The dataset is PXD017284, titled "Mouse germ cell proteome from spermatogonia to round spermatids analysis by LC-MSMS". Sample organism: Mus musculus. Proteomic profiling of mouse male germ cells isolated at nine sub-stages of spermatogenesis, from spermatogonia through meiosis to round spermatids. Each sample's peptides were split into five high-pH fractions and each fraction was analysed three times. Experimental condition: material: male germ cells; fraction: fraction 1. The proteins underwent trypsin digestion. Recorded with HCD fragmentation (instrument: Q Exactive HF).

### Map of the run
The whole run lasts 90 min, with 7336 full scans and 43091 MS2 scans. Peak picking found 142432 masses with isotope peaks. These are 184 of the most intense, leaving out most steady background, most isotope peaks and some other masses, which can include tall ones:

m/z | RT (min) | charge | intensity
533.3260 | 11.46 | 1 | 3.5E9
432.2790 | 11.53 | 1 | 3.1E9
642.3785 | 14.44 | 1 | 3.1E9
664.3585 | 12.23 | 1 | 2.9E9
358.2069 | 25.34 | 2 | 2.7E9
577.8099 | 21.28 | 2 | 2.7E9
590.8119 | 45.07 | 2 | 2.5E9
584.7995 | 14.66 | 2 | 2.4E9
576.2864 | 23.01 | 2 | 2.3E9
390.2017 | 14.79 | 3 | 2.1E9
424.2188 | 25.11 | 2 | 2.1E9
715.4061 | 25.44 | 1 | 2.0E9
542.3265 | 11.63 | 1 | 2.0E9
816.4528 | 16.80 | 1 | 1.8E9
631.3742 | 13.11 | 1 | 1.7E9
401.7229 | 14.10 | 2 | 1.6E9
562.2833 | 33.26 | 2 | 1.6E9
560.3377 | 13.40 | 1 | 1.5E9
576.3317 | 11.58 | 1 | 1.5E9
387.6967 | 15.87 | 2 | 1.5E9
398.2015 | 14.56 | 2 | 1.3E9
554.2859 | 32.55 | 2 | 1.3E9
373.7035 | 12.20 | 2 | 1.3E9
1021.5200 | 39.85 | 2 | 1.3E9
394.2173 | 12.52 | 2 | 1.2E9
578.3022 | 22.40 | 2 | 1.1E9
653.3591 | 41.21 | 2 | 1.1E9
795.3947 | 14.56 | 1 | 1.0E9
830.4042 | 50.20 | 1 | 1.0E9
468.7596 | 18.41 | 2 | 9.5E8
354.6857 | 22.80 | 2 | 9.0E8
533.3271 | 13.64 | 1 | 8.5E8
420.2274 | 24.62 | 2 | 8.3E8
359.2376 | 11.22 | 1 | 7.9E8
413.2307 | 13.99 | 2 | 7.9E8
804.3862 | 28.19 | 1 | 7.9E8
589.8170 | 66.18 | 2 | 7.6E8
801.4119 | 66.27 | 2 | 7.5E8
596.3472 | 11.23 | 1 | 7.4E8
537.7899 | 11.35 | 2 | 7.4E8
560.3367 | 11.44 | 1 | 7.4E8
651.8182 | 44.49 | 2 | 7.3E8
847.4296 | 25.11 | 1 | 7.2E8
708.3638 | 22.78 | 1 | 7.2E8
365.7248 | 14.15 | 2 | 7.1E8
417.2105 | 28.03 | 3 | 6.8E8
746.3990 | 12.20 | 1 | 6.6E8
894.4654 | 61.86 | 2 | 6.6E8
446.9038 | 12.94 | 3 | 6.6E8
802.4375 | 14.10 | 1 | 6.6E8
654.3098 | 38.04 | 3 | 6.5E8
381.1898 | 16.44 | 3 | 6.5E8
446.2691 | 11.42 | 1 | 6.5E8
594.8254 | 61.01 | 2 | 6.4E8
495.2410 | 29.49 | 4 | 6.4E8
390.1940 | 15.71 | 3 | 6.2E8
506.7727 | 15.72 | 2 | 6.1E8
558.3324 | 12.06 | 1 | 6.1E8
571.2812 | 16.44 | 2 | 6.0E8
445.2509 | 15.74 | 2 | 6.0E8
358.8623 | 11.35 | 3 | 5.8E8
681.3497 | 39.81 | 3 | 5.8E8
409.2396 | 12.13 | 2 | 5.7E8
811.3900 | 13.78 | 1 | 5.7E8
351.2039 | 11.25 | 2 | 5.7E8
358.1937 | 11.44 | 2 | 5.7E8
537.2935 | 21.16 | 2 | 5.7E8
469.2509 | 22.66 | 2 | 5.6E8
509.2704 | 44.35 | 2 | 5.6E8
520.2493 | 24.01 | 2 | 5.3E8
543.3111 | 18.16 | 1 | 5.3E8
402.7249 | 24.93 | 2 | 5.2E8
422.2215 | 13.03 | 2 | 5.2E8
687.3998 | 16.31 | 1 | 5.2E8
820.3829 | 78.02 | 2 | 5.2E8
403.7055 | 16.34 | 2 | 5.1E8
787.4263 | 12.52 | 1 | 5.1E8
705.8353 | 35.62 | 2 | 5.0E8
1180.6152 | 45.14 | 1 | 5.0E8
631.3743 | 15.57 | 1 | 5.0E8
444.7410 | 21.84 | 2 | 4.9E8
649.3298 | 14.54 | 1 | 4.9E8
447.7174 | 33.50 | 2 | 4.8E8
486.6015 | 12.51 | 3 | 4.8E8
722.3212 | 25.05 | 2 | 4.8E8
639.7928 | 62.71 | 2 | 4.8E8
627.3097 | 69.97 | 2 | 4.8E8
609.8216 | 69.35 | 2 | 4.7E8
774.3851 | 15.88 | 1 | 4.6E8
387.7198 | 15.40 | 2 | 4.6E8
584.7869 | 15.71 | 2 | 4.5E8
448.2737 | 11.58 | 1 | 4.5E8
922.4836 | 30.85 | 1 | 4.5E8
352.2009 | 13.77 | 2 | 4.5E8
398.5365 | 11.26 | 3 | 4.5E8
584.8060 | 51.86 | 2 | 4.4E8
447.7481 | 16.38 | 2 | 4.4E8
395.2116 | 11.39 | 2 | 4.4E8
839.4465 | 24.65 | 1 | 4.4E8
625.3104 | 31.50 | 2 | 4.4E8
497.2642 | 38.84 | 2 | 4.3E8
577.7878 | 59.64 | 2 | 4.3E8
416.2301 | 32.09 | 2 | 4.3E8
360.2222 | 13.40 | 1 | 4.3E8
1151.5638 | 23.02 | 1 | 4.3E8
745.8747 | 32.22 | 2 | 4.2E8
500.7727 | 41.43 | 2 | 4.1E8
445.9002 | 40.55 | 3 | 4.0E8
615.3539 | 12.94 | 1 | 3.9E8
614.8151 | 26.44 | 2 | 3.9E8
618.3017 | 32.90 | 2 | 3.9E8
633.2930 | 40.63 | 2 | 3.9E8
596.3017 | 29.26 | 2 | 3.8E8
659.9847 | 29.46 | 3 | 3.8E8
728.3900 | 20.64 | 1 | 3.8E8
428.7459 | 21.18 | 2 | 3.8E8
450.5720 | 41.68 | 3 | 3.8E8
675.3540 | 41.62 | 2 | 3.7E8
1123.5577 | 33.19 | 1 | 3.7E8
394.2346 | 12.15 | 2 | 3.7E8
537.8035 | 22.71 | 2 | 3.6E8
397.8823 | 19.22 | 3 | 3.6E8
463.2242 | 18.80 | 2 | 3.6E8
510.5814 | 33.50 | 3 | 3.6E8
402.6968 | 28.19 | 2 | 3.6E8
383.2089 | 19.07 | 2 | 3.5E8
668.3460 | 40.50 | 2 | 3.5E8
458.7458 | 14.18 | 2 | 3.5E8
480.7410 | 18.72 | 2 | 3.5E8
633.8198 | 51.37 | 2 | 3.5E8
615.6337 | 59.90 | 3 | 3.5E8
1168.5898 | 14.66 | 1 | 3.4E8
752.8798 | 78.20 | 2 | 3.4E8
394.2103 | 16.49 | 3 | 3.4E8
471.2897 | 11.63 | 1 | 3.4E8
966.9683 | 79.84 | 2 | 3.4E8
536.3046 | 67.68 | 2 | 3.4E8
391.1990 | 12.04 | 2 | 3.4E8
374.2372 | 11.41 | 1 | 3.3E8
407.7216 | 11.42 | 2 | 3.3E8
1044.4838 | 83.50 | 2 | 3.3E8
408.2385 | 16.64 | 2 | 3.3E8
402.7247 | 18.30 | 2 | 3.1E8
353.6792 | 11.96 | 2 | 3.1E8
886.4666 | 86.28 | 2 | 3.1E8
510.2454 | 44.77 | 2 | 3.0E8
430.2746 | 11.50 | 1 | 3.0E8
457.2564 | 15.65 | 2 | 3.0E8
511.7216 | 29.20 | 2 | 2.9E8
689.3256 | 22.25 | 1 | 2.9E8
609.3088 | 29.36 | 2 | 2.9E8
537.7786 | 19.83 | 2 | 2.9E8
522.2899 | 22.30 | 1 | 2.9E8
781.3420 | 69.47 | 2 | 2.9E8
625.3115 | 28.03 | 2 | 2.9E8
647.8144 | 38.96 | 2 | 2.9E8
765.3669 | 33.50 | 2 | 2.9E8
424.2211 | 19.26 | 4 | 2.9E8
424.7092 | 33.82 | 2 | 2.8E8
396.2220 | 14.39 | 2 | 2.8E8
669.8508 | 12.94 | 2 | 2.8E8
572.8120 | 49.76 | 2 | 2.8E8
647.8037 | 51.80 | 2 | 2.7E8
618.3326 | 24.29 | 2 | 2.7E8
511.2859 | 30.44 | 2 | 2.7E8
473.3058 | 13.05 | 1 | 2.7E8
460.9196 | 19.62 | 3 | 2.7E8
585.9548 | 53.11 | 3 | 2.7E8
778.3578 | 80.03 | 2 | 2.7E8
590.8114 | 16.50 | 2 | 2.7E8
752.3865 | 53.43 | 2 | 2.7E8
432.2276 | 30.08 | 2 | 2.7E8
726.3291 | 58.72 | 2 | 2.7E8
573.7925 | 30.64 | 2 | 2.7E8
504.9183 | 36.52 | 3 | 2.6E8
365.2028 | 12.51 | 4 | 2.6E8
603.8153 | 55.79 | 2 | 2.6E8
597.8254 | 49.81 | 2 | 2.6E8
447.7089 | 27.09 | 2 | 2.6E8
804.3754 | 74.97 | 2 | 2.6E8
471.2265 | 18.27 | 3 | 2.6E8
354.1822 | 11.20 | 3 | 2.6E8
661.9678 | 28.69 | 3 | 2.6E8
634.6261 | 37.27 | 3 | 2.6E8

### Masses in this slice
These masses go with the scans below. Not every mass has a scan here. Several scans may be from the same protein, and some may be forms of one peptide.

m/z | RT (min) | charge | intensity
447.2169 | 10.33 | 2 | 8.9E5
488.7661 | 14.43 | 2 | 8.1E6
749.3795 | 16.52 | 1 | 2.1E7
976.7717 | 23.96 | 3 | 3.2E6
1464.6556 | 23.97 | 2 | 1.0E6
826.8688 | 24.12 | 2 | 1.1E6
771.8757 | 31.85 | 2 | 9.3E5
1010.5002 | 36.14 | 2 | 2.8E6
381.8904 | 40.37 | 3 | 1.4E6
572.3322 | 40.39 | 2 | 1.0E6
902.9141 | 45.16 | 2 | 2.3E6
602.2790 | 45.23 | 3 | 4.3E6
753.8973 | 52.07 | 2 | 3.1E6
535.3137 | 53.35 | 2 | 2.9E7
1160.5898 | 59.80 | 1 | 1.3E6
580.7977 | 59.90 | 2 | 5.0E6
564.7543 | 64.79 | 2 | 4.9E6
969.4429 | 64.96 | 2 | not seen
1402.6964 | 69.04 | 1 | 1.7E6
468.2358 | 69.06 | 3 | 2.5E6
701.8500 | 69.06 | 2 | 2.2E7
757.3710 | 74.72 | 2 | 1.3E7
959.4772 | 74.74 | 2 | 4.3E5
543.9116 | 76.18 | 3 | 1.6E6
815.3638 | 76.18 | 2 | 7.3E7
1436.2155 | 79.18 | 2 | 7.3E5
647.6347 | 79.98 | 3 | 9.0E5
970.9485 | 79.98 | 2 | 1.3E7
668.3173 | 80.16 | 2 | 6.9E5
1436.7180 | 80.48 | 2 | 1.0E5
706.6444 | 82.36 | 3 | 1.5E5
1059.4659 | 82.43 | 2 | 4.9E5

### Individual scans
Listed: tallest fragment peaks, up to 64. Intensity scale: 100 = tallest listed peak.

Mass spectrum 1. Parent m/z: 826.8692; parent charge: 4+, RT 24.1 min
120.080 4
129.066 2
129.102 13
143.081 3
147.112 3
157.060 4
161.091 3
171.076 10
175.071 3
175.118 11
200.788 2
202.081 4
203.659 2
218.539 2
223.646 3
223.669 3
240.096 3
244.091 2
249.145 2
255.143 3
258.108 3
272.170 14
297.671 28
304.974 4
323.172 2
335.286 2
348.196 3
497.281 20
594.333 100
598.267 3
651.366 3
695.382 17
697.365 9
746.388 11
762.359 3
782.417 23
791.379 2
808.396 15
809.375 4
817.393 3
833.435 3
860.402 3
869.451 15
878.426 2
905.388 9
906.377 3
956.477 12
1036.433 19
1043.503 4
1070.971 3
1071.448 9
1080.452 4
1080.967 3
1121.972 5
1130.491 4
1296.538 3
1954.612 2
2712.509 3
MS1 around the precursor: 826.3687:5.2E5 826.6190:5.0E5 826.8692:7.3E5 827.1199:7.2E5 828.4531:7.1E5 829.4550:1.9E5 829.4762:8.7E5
Ions assigned: y1 +R at 175.12; y2 +P at 272.17; y4 +PQ at 497.28; y4++ at 249.15; y5 +P at 594.33; y5++ at 297.67; y6 +T at 695.38; y6++ at 348.20; y7 +S at 782.42; y8 +S at 869.45; y9 +S at 956.48; y10 +S at 1043.50; b8 at 791.38; b9 +S at 878.43; b17++ at 905.39; b19++ +FD at 1036.43; b21++ +ST at 1130.49; y2-NH3 at 255.14; b9-H2O at 860.40; b20-H2O++ at 1070.97; b20-NH3++ at 1071.45; b21-NH3++ at 1121.97; internal SS-H2O at 157.06; internal SS at 175.07; internal NS at 202.08; internal NE at 244.09; internal PPQ at 323.17; immonium F at 120.08
Potential peptides: {"KLNSSSSSSNSSNEREDFDSTSSSSTPPQPR as its M+2 isotope": "90%"}
From: Cullin-4B (Cul4b, A2A432)

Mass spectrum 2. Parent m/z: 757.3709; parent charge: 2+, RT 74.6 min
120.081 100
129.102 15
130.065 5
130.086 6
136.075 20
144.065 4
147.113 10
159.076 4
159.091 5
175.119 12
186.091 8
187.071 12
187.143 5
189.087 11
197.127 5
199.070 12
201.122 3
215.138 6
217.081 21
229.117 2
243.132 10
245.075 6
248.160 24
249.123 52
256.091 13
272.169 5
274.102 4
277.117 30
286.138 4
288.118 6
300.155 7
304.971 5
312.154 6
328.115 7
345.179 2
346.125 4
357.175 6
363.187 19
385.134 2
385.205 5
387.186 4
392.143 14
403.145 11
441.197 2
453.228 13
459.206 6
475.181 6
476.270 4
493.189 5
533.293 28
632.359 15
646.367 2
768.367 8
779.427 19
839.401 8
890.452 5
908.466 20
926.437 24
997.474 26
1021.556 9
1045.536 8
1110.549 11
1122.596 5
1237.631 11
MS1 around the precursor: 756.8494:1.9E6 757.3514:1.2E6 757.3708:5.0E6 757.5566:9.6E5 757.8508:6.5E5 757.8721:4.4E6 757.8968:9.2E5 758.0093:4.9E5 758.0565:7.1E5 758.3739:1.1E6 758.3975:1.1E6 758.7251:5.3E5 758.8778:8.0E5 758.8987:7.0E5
Ions assigned: y1 +K at 147.11; y2 +T at 248.16; y3 +D at 363.19; y4 +I at 476.27; y5 +G at 533.29; y6 +V at 632.36; y7 +F at 779.43; y8 +E at 908.47; y9 +L at 1021.56; y10 +T at 1122.60; y11 +D at 1237.63; b2 +FE at 277.12; b3 +D at 392.14; b4 +T at 493.19; y1-H2O at 129.10; y1-NH3 at 130.09; y3-H2O at 345.18; y8-H2O at 890.45; b4-H2O at 475.18; a2 at 249.12; internal TL-CO at 187.14; internal DT-CO at 189.09; internal TL-H2O at 197.13; internal DT-H2O at 199.07; internal ID-CO at 201.12; internal TL at 215.14; internal DT at 217.08; internal ID at 229.12; internal LE at 243.13; internal ED at 245.08; internal GID at 286.14; internal EDT-H2O at 328.12; internal EDT at 346.13; internal VGID at 385.21; internal GIDT at 387.19; internal EDTL at 459.21; immonium F at 120.08
Potential peptides: {"FEDTLEFVGIDTK": "99%"}
From: Cullin-4B (Cul4b, A2A432)

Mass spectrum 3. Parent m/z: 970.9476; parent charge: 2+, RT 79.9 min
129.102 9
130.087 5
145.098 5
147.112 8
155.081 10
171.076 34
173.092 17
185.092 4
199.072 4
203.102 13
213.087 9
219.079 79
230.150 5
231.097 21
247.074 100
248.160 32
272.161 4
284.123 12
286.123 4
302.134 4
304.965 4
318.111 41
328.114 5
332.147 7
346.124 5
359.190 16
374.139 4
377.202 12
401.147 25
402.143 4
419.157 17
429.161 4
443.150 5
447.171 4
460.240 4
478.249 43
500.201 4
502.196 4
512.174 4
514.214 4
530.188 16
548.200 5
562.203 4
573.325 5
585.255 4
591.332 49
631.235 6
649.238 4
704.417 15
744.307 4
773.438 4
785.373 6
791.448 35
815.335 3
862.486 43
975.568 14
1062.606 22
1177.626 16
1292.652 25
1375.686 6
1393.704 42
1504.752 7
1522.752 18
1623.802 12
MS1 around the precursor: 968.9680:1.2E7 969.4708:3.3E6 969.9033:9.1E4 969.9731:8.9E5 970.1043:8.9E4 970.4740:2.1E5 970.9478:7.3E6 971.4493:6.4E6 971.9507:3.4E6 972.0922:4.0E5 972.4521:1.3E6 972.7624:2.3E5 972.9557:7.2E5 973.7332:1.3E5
Ions assigned: y1 +K at 147.11; y2 +T at 248.16; y3 +E at 377.20; y4 +T at 478.25; y5 +L at 591.33; y6 +I at 704.42; y7 +S at 791.45; y8 +A at 862.49; y9 +L at 975.57; y10 +S at 1062.61; y11 +D at 1177.63; y12 +D at 1292.65; y13 +T at 1393.70; y14 +E at 1522.75; y15 +T at 1623.80; b2 +DM at 247.07; b3 +A at 318.11; b4 +T at 419.16; b5 +E at 548.20; y1-H2O at 129.10; y1-NH3 at 130.09; y2-H2O at 230.15; y3-H2O at 359.19; y4-H2O at 460.24; y5-H2O at 573.33; y7-H2O at 773.44; y13-H2O at 1375.69; b4-H2O at 401.15; b5-H2O at 530.19; b6-H2O at 631.24; a2 at 219.08; internal AT-CO at 145.10; internal AT-H2O at 155.08; internal AT at 173.09; internal TE-CO at 203.10; internal TE-H2O at 213.09; internal TE at 231.10; internal SLA at 272.16; internal ATE-H2O at 284.12; internal ATE at 302.13; internal ETD-H2O at 328.11; internal TET at 332.15; internal ETD at 346.12; internal TETD at 447.17
Potential peptides: {"DMATETDDSLASILTETK": "99%"}
From: Tudor and KH domain-containing protein (Tdrkh, Q80VL1)

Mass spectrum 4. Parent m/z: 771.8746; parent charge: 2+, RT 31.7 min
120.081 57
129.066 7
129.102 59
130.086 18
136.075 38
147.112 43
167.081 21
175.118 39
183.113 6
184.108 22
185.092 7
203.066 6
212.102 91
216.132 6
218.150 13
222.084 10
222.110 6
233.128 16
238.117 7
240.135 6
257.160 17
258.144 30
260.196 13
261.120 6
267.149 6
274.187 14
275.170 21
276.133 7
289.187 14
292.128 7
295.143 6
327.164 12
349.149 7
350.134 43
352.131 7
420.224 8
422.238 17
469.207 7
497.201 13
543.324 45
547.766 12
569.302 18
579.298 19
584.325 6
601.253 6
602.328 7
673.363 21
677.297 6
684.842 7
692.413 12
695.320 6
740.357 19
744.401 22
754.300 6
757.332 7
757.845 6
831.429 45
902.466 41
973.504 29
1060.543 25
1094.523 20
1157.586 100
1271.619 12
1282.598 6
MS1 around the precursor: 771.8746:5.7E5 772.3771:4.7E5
Ions assigned: y1 +R at 175.12; y2 +V at 274.19; y5 +AQE at 602.33; y6 +A at 673.36; y7 +A at 744.40; y8 +S at 831.43; y9 +A at 902.47; y10 +A at 973.50; y11 +S at 1060.54; y12 +P at 1157.59; y12++ at 579.30; y13 +N at 1271.62; y14++ +P at 684.84; y2-NH3 at 257.16; internal PSAA at 327.16
Potential peptides: {"SSPNPSAASAAAQEVR": "99%"}
From: Cullin-4B (Cul4b, A2A432)

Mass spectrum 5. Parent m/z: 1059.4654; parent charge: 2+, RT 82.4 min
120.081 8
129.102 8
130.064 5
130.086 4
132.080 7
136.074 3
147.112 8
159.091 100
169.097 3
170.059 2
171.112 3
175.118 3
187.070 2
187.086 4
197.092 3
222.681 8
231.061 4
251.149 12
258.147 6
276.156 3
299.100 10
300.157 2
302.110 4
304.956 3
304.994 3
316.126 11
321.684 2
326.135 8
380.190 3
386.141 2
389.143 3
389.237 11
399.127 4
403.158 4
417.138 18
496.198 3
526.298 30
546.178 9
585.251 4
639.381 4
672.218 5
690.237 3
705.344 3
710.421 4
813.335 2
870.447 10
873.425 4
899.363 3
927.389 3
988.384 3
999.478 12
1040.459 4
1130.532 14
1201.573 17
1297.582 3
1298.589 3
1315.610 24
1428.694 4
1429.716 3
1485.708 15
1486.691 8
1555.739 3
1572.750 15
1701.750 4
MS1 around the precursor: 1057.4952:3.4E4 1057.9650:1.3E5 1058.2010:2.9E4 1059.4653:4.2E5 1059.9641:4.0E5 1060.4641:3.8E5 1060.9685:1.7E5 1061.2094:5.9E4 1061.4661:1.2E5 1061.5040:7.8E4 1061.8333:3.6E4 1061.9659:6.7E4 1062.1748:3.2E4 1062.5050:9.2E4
Ions assigned: y1 +K at 147.11; y2 +E at 276.16; y3 +L at 389.24; y4 +H at 526.30; y5 +L at 639.38; y6 +A at 710.42; y7 +C(cam) at 870.45; y8 +E at 999.48; y9 +M at 1130.53; y10 +A at 1201.57; y11 +N at 1315.61; y12 +L at 1428.69; y13 +G at 1485.71; y14 +S at 1572.75; b2 +DD at 231.06; b3 +W at 417.14; b4 +E at 546.18; b6 +SG at 690.24; b9 +LNA at 988.38; y1-H2O at 129.10; y1-NH3 at 130.09; y2-H2O at 258.15; y11-H2O at 1297.58; y11-NH3 at 1298.59; y14-NH3 at 1555.74; b3-H2O at 399.13; b6-H2O at 672.22; b8-H2O at 899.36; a3 at 389.14; internal GL at 171.11; internal LH at 251.15; internal WE at 316.13; internal HLE at 380.19; internal WES at 403.16; immonium W at 159.09
Potential peptides: {"DDWESGLNAMEC(cam)ALHLEK": "99%"}
From: Ferritin heavy chain (Fth1, P09528)

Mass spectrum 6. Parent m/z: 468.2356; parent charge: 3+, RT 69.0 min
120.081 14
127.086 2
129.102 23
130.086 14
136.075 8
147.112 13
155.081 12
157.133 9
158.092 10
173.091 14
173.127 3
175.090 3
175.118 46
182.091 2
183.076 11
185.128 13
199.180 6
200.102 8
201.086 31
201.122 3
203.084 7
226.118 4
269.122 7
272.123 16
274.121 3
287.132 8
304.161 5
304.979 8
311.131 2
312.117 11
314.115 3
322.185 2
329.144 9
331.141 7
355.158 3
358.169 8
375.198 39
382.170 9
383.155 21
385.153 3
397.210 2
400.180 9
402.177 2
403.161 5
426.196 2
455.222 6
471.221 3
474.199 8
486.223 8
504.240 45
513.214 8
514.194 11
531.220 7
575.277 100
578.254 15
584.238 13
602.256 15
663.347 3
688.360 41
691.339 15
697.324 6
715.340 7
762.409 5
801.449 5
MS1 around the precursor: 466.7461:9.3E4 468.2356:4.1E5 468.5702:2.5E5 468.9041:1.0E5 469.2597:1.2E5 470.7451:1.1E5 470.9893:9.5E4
Ions assigned: y1 +R at 175.12; y2 +E at 304.16; y3 +A at 375.20; y4 +E at 504.24; y5 +A at 575.28; y6 +L at 688.36; y7 +L at 801.45; b2 +QA at 200.10; b3 +E at 329.14; b4 +A at 400.18; b5 +M at 531.22; b6 +A at 602.26; b7 +L at 715.34; y1-NH3 at 158.09; y2-NH3 at 287.13; y3-NH3 at 358.17; y4-H2O at 486.22; b2-H2O at 182.09; b2-NH3 at 183.08; b3-H2O at 311.13; b3-NH3 at 312.12; b4-H2O at 382.17; b4-NH3 at 383.16; b5-H2O at 513.21; b5-NH3 at 514.19; b7-H2O at 697.32; internal AL-CO at 157.13; internal AE-CO at 173.09; internal AM-CO at 175.09; internal AL at 185.13; internal AE at 201.09; internal AM at 203.08; internal AEA at 272.12; internal AMA at 274.12; internal AEAM at 403.16
Potential peptides: {"QAEAMALLAEAER": "99%"}
From: Alpha-soluble NSF attachment protein (Napa, Q9DB05)

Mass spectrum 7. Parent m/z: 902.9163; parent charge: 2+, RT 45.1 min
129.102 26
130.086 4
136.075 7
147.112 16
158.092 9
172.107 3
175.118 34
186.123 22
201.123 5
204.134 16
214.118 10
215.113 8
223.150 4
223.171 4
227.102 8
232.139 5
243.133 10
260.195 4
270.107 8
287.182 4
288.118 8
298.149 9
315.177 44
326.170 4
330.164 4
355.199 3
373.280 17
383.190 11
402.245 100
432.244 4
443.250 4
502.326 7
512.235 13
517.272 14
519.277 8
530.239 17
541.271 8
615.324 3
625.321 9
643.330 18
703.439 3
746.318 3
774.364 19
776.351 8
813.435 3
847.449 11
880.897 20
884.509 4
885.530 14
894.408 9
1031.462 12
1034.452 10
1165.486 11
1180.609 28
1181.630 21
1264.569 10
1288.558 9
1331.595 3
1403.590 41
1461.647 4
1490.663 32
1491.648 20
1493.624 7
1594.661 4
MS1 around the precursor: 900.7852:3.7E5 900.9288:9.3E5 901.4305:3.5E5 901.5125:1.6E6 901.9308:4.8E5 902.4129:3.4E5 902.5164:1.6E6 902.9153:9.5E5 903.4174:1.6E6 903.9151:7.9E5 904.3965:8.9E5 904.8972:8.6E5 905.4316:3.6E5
Ions assigned: y1 +R at 175.12; y2 +G at 232.14; y4 +GL at 402.25; y5 +D at 517.27; y10 at 1034.45; y11 +M at 1165.49; y12 +V at 1264.57; y14 +PE at 1490.66; b3 +TGR at 315.18; b5 +PE at 541.27; b9 at 1031.46; b12 +GAE at 1288.56; b13 +D at 1403.59; y1-NH3 at 158.09; y2-NH3 at 215.11; b3-NH3 at 298.15; a3 at 287.18; p-NH3++ at 894.41; internal PE at 227.10; internal PEV at 326.17
Potential peptides: {"TGRPEVMMEGAEDGLGR": "99%"}
From: Bromodomain adjacent to zinc finger domain protein 2A (Baz2a, Q91YE5)

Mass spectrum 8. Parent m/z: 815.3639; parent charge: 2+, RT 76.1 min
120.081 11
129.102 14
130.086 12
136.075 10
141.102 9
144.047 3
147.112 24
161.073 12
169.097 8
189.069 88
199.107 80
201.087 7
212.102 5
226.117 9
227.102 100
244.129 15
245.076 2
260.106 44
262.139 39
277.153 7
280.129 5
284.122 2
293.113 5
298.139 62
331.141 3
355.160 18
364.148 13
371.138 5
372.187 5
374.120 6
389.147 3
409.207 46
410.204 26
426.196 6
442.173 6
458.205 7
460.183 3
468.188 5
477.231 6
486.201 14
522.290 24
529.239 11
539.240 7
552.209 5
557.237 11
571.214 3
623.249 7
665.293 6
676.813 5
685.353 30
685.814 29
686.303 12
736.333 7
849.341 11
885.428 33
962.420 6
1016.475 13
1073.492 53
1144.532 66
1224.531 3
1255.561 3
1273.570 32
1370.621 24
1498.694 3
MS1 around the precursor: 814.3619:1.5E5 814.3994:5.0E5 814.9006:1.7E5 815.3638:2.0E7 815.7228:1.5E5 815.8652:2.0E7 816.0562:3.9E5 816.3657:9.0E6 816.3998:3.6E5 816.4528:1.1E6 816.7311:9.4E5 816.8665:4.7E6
Ions assigned: y1 +K at 147.11; y2 +D at 262.14; y3 +F at 409.21; y4 +L at 522.29; y5 +Y at 685.35; y7 +AE at 885.43; y8 +M at 1016.48; y9 +G at 1073.49; y10 +A at 1144.53; y11 +E at 1273.57; y12 +P at 1370.62; y12++ at 685.81; y14 +GA at 1498.69; b2 +MG at 189.07; b3 +A at 260.11; b5 +PE at 486.20; b6 +A at 557.24; y1-H2O at 129.10; y1-NH3 at 130.09; y2-H2O at 244.13; y11-H2O at 1255.56; y12-H2O++ at 676.81; b5-H2O at 468.19; a2 at 161.07; a5 at 458.21; a6 at 529.24; internal AP-CO at 141.10; internal AP at 169.10; internal PE-CO at 199.11; internal EA at 201.09; internal GAP at 226.12; internal PE at 227.10; internal YL at 277.15; internal APE-H2O at 280.13; internal EY at 293.11; internal APE at 298.14; internal AGMA at 331.14; internal GAPE at 355.16; internal AEY at 364.15; internal EAGM at 389.15; internal AEYL at 477.23; immonium F at 120.08; immonium Y at 136.08
Potential peptides: {"MGAPEAGMAEYLFDK": "99%"}
From: Ferritin heavy chain (Fth1, P09528)

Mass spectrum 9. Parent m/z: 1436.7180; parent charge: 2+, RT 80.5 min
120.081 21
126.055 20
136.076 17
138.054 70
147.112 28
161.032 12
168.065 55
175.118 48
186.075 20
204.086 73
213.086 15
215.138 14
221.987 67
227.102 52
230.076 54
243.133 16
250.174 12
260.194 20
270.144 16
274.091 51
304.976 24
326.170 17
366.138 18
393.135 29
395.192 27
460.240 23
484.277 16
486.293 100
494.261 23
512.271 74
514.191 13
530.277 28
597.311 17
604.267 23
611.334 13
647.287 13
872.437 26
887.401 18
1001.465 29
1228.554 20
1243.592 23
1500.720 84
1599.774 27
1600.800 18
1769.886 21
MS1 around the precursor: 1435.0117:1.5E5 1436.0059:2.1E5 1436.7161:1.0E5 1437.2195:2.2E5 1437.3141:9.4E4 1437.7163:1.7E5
Ions assigned: y1 +K at 147.11; y2 +L at 260.19; y4 +PE at 486.29; y7 +EEQ at 872.44; y10 +ELE at 1243.59; y13 +GSL at 1500.72; y14 +V at 1599.77; y16 +GL at 1769.89; b2 +EL at 243.13; b5 +TSV at 530.28; b10 at 1001.47; y5-NH3 at 597.31; b3-H2O at 326.17; b5-H2O at 512.27; b6-H2O at 611.33; a2 at 215.14
Potential peptides: {"ELTSVVAEN(deam)GTGLVGSLELEEEQPELK as its M+1 isotope": "90%"}
From: Bromodomain adjacent to zinc finger domain protein 2A (Baz2a, Q91YE5)

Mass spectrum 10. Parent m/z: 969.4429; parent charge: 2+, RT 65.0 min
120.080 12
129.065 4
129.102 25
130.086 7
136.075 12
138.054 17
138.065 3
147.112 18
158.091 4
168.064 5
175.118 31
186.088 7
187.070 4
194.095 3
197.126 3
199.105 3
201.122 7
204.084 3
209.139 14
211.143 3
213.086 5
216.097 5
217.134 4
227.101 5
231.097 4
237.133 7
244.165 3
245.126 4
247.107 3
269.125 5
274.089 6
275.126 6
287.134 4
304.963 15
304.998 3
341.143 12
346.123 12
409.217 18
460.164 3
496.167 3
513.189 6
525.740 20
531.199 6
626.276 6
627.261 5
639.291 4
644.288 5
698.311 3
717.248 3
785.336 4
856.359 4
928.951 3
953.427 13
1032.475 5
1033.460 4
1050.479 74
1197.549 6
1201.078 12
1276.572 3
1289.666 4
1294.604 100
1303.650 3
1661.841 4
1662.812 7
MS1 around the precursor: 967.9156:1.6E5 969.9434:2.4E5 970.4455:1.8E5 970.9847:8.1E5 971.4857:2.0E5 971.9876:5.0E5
Ions assigned: y1 +R at 175.12; y3 +SF at 409.22; y6 +SSD at 698.31; y7 +S at 785.34; y9 +PA at 953.43; y10 +P at 1050.48; y10++ at 525.74; y11 +F at 1197.55; y12 +P at 1294.60; b2 +AN at 186.09; b3 +T at 287.13; b5 +ED at 531.20; b6 +L at 644.29; y10-H2O at 1032.48; y10-NH3 at 1033.46; y12-H2O at 1276.57; y12-NH3++ at 639.29; b3-H2O at 269.13; b5-H2O at 513.19; b6-H2O at 626.28; b6-NH3 at 627.26; a2 at 158.09; internal LP at 211.14; internal TE-H2O at 213.09; internal NT at 216.10; internal PF-CO at 217.13; internal TE at 231.10; internal PF at 245.13; internal TED at 346.12; internal NTED at 460.16; immonium F at 120.08
Potential peptides: {"ANTEDLPFPPASSSDSFR": "99%"}
From: Phosphatidylserine decarboxylase proenzyme, mitochondrial (Pisd, Q8BSF4)

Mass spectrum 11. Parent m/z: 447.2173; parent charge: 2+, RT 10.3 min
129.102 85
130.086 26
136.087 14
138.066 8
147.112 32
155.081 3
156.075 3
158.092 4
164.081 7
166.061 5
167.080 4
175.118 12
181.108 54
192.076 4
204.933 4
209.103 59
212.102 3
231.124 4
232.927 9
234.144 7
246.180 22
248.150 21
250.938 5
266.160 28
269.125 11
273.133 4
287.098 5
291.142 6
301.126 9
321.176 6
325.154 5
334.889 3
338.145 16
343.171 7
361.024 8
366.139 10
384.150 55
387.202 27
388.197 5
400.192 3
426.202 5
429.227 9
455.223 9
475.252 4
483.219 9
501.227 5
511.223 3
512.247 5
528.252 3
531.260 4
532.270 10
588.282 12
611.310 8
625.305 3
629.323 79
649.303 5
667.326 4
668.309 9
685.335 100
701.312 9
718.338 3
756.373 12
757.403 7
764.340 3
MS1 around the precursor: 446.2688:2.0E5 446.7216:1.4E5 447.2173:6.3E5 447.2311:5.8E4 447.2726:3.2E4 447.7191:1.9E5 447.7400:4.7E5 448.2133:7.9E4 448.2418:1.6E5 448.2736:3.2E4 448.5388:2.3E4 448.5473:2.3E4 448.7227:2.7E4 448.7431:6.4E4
Ions assigned: y1 +R at 175.12; y6 at 531.26; y7 +G at 588.28; y8 +P at 685.34; y8++ at 343.17; y9 +A at 756.37; b2 +HA at 209.10; y1-NH3 at 158.09; y4-NH3 at 400.19; y8-NH3 at 668.31; b9-H2O at 701.31; a2 at 181.11; internal PGG at 212.10; internal PGGG at 269.13
Potential peptides: {"HAPGGGGGQR": "99%"}
From: RNA-binding protein 15 (Rbm15, Q0VBL3)

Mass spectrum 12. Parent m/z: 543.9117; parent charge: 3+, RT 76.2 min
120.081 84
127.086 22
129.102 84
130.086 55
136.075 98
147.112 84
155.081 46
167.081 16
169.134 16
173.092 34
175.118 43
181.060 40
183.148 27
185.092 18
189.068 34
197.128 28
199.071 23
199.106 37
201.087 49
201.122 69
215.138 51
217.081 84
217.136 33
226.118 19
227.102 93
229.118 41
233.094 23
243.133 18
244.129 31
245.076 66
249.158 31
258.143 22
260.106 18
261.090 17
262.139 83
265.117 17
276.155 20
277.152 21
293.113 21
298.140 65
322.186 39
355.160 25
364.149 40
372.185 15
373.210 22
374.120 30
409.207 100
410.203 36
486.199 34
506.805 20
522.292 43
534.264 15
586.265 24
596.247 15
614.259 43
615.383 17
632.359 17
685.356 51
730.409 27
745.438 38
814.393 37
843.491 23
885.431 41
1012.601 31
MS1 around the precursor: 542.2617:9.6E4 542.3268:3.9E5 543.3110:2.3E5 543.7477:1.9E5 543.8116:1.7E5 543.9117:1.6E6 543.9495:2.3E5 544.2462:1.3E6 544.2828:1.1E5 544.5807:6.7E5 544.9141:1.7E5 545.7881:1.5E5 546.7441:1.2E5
The same neutral mass as scan 8, at another charge and at about the same time. Recurring here: that scan's b3, b5, y1, y2, y3, y4, y5 and y7.
Ions assigned: y1 +K at 147.11; y2 +D at 262.14; y3 +F at 409.21; y4 +L at 522.29; y5 +Y at 685.36; y6 +E at 814.39; y7 +A at 885.43; b2 +MG at 189.07; b3 +A at 260.11; b5 +PE at 486.20; b7 +AG at 614.26; y1-H2O at 129.10; y1-NH3 at 130.09; y2-H2O at 244.13; b7-H2O at 596.25; a7 at 586.27; internal GAP at 226.12; internal APE at 298.14; internal GAPE at 355.16; internal AEY at 364.15; immonium F at 120.08; immonium Y at 136.08
Potential peptides: {"MGAPEAGMAEYLFDK": "99%"}
From: Ferritin heavy chain (Fth1, P09528)
Likely co-fragmented peptide: DEEMIGPILDKLEK, 3+, precursor 543.95. Ions: b2 at 245.08; y2 at 276.16; b3 at 374.12; y5 at 632.36; y6 at 745.44; y9 at 1012.60

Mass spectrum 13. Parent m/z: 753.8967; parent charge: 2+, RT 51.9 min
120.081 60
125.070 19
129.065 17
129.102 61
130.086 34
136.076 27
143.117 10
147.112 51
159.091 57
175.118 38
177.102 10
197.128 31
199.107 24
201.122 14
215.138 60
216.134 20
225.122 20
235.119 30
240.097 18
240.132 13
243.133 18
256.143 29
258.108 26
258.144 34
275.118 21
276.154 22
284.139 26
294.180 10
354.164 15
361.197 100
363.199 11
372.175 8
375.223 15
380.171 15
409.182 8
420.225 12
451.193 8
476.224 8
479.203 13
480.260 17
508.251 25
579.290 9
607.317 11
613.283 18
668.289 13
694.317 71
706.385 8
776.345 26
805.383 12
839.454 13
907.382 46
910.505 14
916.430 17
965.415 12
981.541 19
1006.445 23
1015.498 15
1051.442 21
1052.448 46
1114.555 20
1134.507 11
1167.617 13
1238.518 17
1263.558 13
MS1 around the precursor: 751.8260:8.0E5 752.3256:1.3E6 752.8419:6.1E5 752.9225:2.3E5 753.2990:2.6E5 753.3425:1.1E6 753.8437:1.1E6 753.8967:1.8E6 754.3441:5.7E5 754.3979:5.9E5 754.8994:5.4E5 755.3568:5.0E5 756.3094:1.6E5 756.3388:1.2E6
Ions assigned: y1 +K at 147.11; y2 +E at 276.15; y3 +V at 375.22; y7 at 839.45; y8 +A at 910.51; y9 +A at 981.54; y10 +W at 1167.62; y1-H2O at 129.10; y1-NH3 at 130.09; y2-H2O at 258.14; b4-H2O at 508.25; b5-H2O at 579.29; b8-H2O at 916.43; b9-H2O at 1015.50; b10-H2O at 1114.56; b11-H2O++ at 607.32; a2 at 199.11; internal AAHE at 409.18; immonium W at 159.09
Potential peptides: {"EPLWAAHEVVVEK": "80%", "ELPWAAHEVVVEK": "20%"}
Two adjacent residues could be the other way round.
From: Bromodomain adjacent to zinc finger domain protein 2A (Baz2a, Q91YE5), if the peptide is right

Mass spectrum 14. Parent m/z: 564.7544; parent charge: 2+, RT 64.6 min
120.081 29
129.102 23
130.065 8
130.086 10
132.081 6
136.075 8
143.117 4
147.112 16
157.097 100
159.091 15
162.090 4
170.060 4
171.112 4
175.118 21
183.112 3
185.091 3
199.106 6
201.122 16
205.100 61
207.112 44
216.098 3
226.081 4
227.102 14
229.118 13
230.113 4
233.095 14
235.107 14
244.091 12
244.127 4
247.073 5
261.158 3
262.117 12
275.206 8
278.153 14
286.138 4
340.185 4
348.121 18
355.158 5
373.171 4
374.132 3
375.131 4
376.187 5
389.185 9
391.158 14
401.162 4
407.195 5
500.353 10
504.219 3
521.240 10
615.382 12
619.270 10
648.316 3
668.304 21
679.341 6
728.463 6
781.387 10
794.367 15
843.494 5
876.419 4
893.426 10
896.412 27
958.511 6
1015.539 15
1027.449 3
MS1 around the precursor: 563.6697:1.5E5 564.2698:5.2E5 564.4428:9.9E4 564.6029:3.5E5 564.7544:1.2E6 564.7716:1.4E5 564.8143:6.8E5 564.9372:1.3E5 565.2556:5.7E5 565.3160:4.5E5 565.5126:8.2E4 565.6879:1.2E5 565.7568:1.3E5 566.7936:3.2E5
Ions assigned: y1 +K at 147.11; y2 +M at 278.15; y3 +E at 407.20; y4 +N at 521.24; y5 +F at 668.30; y6 +I at 781.39; y7 +D at 896.41; y8 +M at 1027.45; b2 +TM at 233.10; b3 +D at 348.12; y1-H2O at 129.10; y1-NH3 at 130.09; y3-H2O at 389.19; a2 at 205.10; internal NEM at 375.13; internal DIF at 376.19; internal FNE at 391.16; immonium F at 120.08
Potential peptides: {"TMDIFNEMK": "99%"}
From: Reticulon-4 (Rtn4, Q99P72)

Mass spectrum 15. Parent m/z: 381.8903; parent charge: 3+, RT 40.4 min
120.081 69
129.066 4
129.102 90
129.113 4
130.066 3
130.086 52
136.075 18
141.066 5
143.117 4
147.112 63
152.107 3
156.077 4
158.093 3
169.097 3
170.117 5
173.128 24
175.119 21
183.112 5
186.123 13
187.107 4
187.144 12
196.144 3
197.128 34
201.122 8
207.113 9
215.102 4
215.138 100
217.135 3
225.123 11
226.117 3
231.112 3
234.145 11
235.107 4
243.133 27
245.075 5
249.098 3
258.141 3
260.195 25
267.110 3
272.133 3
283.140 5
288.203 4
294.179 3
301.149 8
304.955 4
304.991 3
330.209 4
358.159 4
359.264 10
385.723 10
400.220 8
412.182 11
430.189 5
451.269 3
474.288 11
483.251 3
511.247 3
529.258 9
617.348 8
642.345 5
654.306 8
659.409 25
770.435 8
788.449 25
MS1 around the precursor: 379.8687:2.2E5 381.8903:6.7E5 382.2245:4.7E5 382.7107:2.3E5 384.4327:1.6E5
Ions assigned: y1 +K at 147.11; y2 +L at 260.20; y3 +V at 359.26; y4 +D at 474.29; y6 +GK at 659.41; y6++ at 330.21; y7 +E at 788.45; y8++ +L at 451.27; b2 +LE at 243.13; y1-H2O at 129.10; y1-NH3 at 130.09; y7-H2O at 770.44; y7-H2O++ at 385.72; b2-H2O at 225.12; a2 at 215.14; internal GK at 186.12; internal DV-CO at 187.11; internal DV at 215.10; internal GKD at 301.15; internal GKDV at 400.22; internal EGKD at 430.19
Potential peptides: {"LELEGKDVLK": "99%"}
From: DEAH (Asp-Glu-Ala-His) box polypeptide 37 (Dhx37, Q6NZL1)

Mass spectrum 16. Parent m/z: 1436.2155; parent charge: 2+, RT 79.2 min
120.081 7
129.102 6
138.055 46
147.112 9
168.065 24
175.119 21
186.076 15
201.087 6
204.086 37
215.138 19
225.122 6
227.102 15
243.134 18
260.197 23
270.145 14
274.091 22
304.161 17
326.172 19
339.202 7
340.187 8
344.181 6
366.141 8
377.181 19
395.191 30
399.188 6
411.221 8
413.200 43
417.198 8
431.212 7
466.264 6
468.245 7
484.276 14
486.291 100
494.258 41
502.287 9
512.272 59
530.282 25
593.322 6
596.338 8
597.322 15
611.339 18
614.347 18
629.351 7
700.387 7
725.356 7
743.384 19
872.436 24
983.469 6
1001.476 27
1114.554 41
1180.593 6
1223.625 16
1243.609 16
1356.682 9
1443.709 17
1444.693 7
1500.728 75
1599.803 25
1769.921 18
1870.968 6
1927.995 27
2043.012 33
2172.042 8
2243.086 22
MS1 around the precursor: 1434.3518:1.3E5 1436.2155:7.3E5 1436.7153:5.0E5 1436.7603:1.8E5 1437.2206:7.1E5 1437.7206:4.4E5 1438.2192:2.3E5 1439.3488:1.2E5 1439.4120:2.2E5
Ions assigned: y1 +K at 147.11; y2 +L at 260.20; y4 +PE at 486.29; y5 +Q at 614.35; y6 +E at 743.38; y7 +E at 872.44; y9 +LE at 1114.55; y10 +E at 1243.61; y11 +L at 1356.68; y12 +S at 1443.71; y13 +G at 1500.73; y14 +V at 1599.80; y16 +GL at 1769.92; y18 +GT at 1928.00; y19 +N(deam) at 2043.01; y20 +E at 2172.04; y21 +A at 2243.09; b2 +EL at 243.13; b3 +T at 344.18; b4 +S at 431.21; b5 +V at 530.28; b6 +V at 629.35; b7 +A at 700.39; b10 +EN(deam)G at 1001.48; b19 at 1870.97; y1-H2O at 129.10; y5-H2O at 596.34; y5-NH3 at 597.32; b2-H2O at 225.12; b3-H2O at 326.17; b4-H2O at 413.20; b5-H2O at 512.27; b6-H2O at 611.34; b10-H2O at 983.47; a2 at 215.14; a5 at 502.29; internal AE at 201.09; internal PE at 227.10; internal PEL at 340.19; internal QPEL at 468.25
Potential peptides: {"ELTSVVAEN(deam)GTGLVGSLELEEEQPELK": "99%"}
From: Bromodomain adjacent to zinc finger domain protein 2A (Baz2a, Q91YE5)

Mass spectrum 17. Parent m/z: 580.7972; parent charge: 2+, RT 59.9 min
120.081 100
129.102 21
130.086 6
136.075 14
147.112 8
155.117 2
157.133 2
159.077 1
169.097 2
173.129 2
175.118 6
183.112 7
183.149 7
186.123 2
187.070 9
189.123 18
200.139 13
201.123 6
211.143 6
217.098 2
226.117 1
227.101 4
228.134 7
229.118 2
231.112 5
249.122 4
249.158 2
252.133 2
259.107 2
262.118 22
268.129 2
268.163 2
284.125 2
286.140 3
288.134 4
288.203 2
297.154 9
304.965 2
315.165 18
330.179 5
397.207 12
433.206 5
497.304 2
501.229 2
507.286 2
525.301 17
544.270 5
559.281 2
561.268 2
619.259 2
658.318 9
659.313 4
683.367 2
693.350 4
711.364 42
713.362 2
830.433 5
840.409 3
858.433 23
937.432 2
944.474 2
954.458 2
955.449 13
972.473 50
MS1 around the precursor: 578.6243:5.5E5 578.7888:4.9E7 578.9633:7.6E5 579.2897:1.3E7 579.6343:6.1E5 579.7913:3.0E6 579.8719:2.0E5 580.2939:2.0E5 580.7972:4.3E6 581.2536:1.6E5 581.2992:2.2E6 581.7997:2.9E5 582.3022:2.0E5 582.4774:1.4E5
Ions assigned: y2 +LG at 189.12; b2 +KG at 186.12; b3 +E at 315.17; b5 +PL at 525.30; b7 +GE at 711.36; b8 +F at 858.43; b9 +N at 972.47; y3-NH3 at 286.14; y4-NH3 at 433.21; y5-H2O at 561.27; b2-NH3 at 169.10; b3-H2O at 297.15; b5-H2O at 507.29; b7-H2O at 693.35; b9-H2O at 954.46; b9-NH3 at 955.45; a5 at 497.30; a7 at 683.37; a8 at 830.43; a9 at 944.47; internal GE-CO at 159.08; internal PL-CO at 183.15; internal GE at 187.07; internal NL-CO at 200.14; internal PL at 211.14; internal EP at 227.10; internal NL at 228.13; internal FN at 262.12; internal PLG at 268.16; internal GEP at 284.13; internal GEPL at 397.21; internal PLGEFN at 658.32; immonium F at 120.08
Potential peptides: {"KGEPLGEFNLG": "99%"}
From: Phosphatidylserine decarboxylase proenzyme, mitochondrial (Pisd, Q8BSF4)

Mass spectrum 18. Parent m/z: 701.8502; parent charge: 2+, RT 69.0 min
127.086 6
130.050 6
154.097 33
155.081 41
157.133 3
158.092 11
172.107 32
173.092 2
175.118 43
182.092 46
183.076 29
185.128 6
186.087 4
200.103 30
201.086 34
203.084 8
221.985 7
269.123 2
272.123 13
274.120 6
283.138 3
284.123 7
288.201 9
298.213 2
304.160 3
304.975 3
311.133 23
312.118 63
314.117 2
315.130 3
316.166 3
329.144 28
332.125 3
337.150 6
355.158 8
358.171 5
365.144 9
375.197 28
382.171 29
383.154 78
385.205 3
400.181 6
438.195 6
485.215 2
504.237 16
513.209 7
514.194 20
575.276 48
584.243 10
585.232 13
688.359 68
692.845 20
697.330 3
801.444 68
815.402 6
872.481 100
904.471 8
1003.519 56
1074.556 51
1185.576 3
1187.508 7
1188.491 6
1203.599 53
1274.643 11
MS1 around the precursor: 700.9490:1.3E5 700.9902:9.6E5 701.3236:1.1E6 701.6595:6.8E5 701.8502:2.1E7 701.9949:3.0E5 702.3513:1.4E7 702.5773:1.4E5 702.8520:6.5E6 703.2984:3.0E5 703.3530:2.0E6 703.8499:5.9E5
The same neutral mass as scan 6, at another charge and at about the same time. The peaks in common include that scan's b4, y1, y2, y3, y4, y5, y6 and y7.
Ions assigned: y1 +R at 175.12; y2 +E at 304.16; y3 +A at 375.20; y4 +E at 504.24; y5 +A at 575.28; y6 +L at 688.36; y7 +L at 801.44; y8 +A at 872.48; y9 +M at 1003.52; y10 +A at 1074.56; y11 +E at 1203.60; y12 +A at 1274.64; b2 +QA at 200.10; b3 +E at 329.14; b4 +A at 400.18; y1-NH3 at 158.09; y3-NH3 at 358.17; b2-H2O at 182.09; b2-NH3 at 183.08; b3-H2O at 311.13; b3-NH3 at 312.12; b4-H2O at 382.17; b4-NH3 at 383.15; b5-H2O at 513.21; b5-NH3 at 514.19; b6-H2O at 584.24; b6-NH3 at 585.23; b7-H2O at 697.33; a2 at 172.11; p-H2O++ at 692.85; internal AL-CO at 157.13; internal AE-CO at 173.09; internal AL at 185.13; internal AE at 201.09; internal AM at 203.08; internal AEA at 272.12; internal AMA at 274.12; internal ALL at 298.21; internal EAM-H2O at 314.12; internal MAL at 316.17; internal EAM at 332.13; internal LAEA at 385.21
Potential peptides: {"QAEAMALLAEAER": "99%"}
From: Alpha-soluble NSF attachment protein (Napa, Q9DB05)

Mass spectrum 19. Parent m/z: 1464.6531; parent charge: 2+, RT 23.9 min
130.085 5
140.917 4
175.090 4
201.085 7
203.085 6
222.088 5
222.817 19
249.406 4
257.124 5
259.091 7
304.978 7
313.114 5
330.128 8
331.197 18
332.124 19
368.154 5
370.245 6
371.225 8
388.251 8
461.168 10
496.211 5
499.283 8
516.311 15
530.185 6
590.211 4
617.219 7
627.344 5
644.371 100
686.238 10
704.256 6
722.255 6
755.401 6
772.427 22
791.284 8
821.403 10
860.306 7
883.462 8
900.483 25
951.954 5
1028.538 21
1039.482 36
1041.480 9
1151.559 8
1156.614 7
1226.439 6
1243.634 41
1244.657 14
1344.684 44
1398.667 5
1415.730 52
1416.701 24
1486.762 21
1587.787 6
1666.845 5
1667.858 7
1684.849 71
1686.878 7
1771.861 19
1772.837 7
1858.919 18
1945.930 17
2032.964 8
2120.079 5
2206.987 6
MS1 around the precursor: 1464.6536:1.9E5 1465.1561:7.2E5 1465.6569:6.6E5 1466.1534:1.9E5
Ions assigned: y3 +QLK at 388.25; y4 +Q at 516.31; y5 +Q at 644.37; y6 +Q at 772.43; y7 +Q at 900.48; y8 +Q at 1028.54; y9 +Q at 1156.61; y10 +S at 1243.63; y11 +T at 1344.68; y12 +A at 1415.73; y13 +A at 1486.76; y14 +T at 1587.79; y15 +P at 1684.85; y16 +S at 1771.86; y17 +S at 1858.92; y18 +S at 1945.93; y19 +S at 2032.96; b2 +MA at 203.09; b3 +E at 332.12; b4 +E at 461.17; b7 +SSS at 722.26; y1-NH3 at 130.09; y3-H2O at 370.25; y3-NH3 at 371.23; y4-NH3 at 499.28; y5-NH3 at 627.34; y6-NH3 at 755.40; y7-NH3 at 883.46; y12-NH3 at 1398.67; y15-H2O at 1666.85; y15-NH3 at 1667.86; b5-H2O at 530.19; b6-H2O at 617.22; b7-H2O at 704.26; b8-H2O at 791.28; b13-H2O at 1226.44; a2 at 175.09; internal AE at 201.09; internal QQ at 257.12; internal EE at 259.09; internal AEE at 330.13
Potential peptides: {"MAEESSSSSSSSSPTAATSQQQQQQQLK": "99%"}
From: Cullin-4B (Cul4b, A2A432)

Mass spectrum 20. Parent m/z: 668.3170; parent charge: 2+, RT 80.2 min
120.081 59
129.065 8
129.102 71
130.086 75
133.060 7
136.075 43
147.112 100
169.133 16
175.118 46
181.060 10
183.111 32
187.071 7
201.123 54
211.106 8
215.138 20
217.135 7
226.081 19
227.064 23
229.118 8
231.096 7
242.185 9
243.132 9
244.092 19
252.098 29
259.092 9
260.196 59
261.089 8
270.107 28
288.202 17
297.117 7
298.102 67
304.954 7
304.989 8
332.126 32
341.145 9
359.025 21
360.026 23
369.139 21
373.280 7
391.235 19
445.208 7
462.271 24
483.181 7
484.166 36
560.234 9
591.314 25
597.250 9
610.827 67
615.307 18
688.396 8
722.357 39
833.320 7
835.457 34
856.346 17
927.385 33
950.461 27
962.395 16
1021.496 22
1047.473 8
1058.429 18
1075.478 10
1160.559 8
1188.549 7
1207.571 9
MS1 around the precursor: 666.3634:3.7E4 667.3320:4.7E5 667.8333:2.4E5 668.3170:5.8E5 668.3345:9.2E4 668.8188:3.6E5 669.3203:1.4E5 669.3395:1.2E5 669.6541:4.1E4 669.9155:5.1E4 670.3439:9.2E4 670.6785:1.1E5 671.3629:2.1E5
Ions assigned: y1 +K at 147.11; y2 +L at 260.20; y3 +M at 391.24; y4 +A at 462.27; y5 +E at 591.31; y6 +M at 722.36; y8 +DI at 950.46; y9 +A at 1021.50; y11 +N(deam)A at 1207.57; b2 +QN(deam) at 244.09; y1-H2O at 129.10; y1-NH3 at 130.09; y2-H2O at 242.19; b2-H2O at 226.08; b2-NH3 at 227.06; b3-H2O at 297.12; b3-NH3 at 298.10; b4-NH3 at 369.14; b5-H2O at 483.18; b5-NH3 at 484.17; b6-NH3 at 597.25; b8-H2O at 856.35; b9-H2O at 927.39; b10-H2O at 1058.43; internal N(deam)A at 187.07; internal DI-CO at 201.12; internal DI at 229.12; internal ME at 261.09; internal MEA at 332.13; internal IMEA at 445.21
Potential peptides: {"QN(deam)AADIMEAMLK": "99%"}
From: A-kinase anchor protein 4 (Akap4, Q60662)

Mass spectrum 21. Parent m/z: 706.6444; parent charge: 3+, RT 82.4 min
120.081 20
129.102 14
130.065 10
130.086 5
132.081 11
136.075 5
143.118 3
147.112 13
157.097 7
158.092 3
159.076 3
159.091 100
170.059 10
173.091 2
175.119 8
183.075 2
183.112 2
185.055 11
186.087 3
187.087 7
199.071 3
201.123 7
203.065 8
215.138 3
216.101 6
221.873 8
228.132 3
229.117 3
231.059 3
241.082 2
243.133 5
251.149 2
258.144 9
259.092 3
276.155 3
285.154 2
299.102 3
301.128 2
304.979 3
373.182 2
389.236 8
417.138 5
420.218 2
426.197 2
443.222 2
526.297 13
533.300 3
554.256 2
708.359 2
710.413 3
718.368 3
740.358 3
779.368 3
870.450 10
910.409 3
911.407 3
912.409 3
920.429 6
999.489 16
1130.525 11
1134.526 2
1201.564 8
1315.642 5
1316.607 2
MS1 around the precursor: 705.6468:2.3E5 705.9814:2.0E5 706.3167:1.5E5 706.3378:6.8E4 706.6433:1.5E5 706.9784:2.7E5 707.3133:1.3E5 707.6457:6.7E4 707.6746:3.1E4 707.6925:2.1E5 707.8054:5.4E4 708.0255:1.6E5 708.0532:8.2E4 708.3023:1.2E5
The same neutral mass as scan 5, in a different charge state and at about the same time. Recurring here: that scan's y2, y3, y4, y6, y7, y8, y9 and y10.
Ions assigned: y1 +K at 147.11; y2 +E at 276.16; y3 +L at 389.24; y4 +H at 526.30; y6 +AL at 710.41; y7 +C(cam) at 870.45; y8 +E at 999.49; y9 +M at 1130.53; y10 +A at 1201.56; b2 +DD at 231.06; b3 +W at 417.14; y1-H2O at 129.10; y1-NH3 at 130.09; y2-H2O at 258.14; a2 at 203.07; internal NA-CO at 158.09; internal NA at 186.09; internal LE-CO at 215.14; internal LN at 228.13; internal LE at 243.13; internal LH at 251.15; internal GLN at 285.15; immonium W at 159.09
Potential peptides: {"DDWESGLNAMEC(cam)ALHLEK": "99%"}
From: Ferritin heavy chain (Fth1, P09528)
Likely co-fragmented peptide: QAEETAAFEEVMMDIGSTR, 3+, precursor 705.65. Ions: y1 at 175.12; y4 at 420.22; y5 at 533.30; y7 at 779.37; y8 at 910.41

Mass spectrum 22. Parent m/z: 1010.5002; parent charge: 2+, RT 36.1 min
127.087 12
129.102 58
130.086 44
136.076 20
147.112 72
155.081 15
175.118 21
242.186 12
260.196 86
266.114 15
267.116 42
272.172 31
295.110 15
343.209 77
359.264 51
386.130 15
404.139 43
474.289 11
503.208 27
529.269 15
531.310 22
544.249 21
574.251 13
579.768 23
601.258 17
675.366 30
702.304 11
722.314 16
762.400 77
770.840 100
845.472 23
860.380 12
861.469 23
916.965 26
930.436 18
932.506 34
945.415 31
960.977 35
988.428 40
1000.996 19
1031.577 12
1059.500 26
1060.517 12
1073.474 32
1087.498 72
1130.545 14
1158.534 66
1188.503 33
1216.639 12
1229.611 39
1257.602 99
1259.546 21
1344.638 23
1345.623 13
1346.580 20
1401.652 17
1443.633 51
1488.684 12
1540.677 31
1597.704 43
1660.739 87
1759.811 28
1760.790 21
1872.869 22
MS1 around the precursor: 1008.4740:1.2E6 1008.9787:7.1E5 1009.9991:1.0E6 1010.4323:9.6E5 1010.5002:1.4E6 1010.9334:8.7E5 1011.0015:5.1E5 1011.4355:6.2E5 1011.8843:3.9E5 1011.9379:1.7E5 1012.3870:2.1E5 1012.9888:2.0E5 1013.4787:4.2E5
Ions assigned: y1 +K at 147.11; y2 +L at 260.20; y3 +V at 359.26; y4 +D at 474.29; y5 +G at 531.31; y7 +GS at 675.37; y8 +S at 762.40; y9 +V at 861.47; y10 +A at 932.51; y11 +V at 1031.58; y14 +GGA at 1216.64; y19++ at 916.97; b5 at 601.26; b6 +T at 702.30; b8 +TG at 860.38; b10 +GA at 988.43; b11 +V at 1087.50; b11++ at 544.25; b12 +A at 1158.53; b12++ at 579.77; b13 +V at 1257.60; b14 +S at 1344.64; b15 +G at 1401.65; b16 +S at 1488.68; b18 +GD at 1660.74; b19 +V at 1759.81; b20 +L at 1872.87; y1-H2O at 129.10; y1-NH3 at 130.09; y2-H2O at 242.19; a11 at 1059.50; a12 at 1130.55; a13 at 1229.61; p-H2O++ at 1001.00
Potential peptides: {"ADREETTGGAVAVSGSGDVLK as its M+1 isotope": "99%"}
From: Bromodomain adjacent to zinc finger domain protein 2A (Baz2a, Q91YE5)

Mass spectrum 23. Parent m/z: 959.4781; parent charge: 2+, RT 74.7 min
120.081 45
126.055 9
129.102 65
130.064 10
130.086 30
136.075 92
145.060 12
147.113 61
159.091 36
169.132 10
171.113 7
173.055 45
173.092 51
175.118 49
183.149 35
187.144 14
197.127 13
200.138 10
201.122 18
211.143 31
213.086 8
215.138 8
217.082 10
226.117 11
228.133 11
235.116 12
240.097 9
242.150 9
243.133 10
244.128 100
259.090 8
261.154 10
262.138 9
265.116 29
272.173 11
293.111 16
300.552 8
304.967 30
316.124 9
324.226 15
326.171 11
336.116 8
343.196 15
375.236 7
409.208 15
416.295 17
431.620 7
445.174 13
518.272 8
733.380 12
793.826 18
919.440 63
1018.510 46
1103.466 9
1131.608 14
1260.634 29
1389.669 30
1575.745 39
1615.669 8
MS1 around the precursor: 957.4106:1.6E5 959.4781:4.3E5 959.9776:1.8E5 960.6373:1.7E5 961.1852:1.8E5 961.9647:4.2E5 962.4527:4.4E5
Ions assigned: y1 +R at 175.12; y3 +KL at 416.30; y6 +SN(deam)D at 733.38; y8 +GE at 919.44; y9 +V at 1018.51; y10 +I at 1131.61; y11 +E at 1260.63; y12 +E at 1389.67; y13 +W at 1575.75; b2 +TA at 173.09; b3 +A at 244.13; b4 +V at 343.20; b3-H2O at 226.12; internal AAV at 242.15; immonium W at 159.09
Potential peptides: {"TAAVWEEIVGESN(deam)DKLR": "90%"}
From: Nucleoporin SEH1 (Seh1l, Q8R2U0)

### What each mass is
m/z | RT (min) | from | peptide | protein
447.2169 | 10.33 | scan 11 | HAPGGGGGQR | Rbm15
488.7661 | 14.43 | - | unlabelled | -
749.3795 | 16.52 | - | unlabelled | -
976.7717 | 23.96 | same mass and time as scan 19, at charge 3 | MAEESSSSSSSSSPTAATSQQQQQQQLK | Cul4b
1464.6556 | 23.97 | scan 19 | MAEESSSSSSSSSPTAATSQQQQQQQLK | Cul4b
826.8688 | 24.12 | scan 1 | KLNSSSSSSNSSNEREDFDSTSSSSTPPQPR as its M+2 isotope | Cul4b
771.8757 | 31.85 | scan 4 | SSPNPSAASAAAQEVR | Cul4b
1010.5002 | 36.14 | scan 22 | ADREETTGGAVAVSGSGDVLK as its M+1 isotope | Baz2a
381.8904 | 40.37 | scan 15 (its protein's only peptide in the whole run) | LELEGKDVLK | Dhx37 (rests on one peptide)
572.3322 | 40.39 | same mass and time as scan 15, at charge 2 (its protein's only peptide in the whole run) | LELEGKDVLK | Dhx37 (rests on one peptide)
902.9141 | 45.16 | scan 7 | TGRPEVMMEGAEDGLGR | Baz2a
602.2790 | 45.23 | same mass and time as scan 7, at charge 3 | TGRPEVMMEGAEDGLGR | Baz2a
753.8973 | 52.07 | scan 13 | EPLWAAHEVVVEK (uncertain) | Baz2a, if the peptide is right
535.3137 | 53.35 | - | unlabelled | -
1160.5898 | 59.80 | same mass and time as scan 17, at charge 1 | KGEPLGEFNLG | Pisd
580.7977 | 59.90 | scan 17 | KGEPLGEFNLG | Pisd
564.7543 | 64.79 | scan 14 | TMDIFNEMK | Rtn4
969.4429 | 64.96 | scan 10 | ANTEDLPFPPASSSDSFR | Pisd
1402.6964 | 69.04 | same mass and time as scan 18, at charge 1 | QAEAMALLAEAER | Napa
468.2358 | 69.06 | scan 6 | QAEAMALLAEAER | Napa
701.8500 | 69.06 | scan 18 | QAEAMALLAEAER | Napa
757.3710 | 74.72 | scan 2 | FEDTLEFVGIDTK | Cul4b
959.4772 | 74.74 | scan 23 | TAAVWEEIVGESN(deam)DKLR | Seh1l
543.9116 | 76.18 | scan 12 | MGAPEAGMAEYLFDK | Fth1
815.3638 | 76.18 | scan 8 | MGAPEAGMAEYLFDK | Fth1
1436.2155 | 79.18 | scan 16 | ELTSVVAEN(deam)GTGLVGSLELEEEQPELK | Baz2a
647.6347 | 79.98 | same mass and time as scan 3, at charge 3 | DMATETDDSLASILTETK | Tdrkh
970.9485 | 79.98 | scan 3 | DMATETDDSLASILTETK | Tdrkh
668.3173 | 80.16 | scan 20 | QN(deam)AADIMEAMLK | Akap4
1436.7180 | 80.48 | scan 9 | ELTSVVAEN(deam)GTGLVGSLELEEEQPELK as its M+1 isotope | Baz2a
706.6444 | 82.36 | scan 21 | DDWESGLNAMEC(cam)ALHLEK | Fth1
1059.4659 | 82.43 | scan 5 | DDWESGLNAMEC(cam)ALHLEK | Fth1

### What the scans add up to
- Scans 1, 2, 4 and 19: 4 peptides of Cullin-4B (Cul4b, A2A432). These scans cover residues 81-96, 115-145 and 175-215 of its 970 residues.
- Scans 5, 8, 12 and 21: 2 peptides of Ferritin heavy chain (Fth1, P09528). These scans cover residues 92-109 and 159-173 of its 182 residues.
- Scans 7, 9, 16 and 22: 3 peptides of Bromodomain adjacent to zinc finger domain protein 2A (Baz2a, Q91YE5). These scans cover residues 222-248, 515-535 and 1015-1031 of its 1889 residues. Scan 13 may belong here too.
- Scans 10 and 17: 2 peptides of Phosphatidylserine decarboxylase proenzyme, mitochondrial (Pisd, Q8BSF4). These scans cover residues 220-237 and 364-374 of its 406 residues.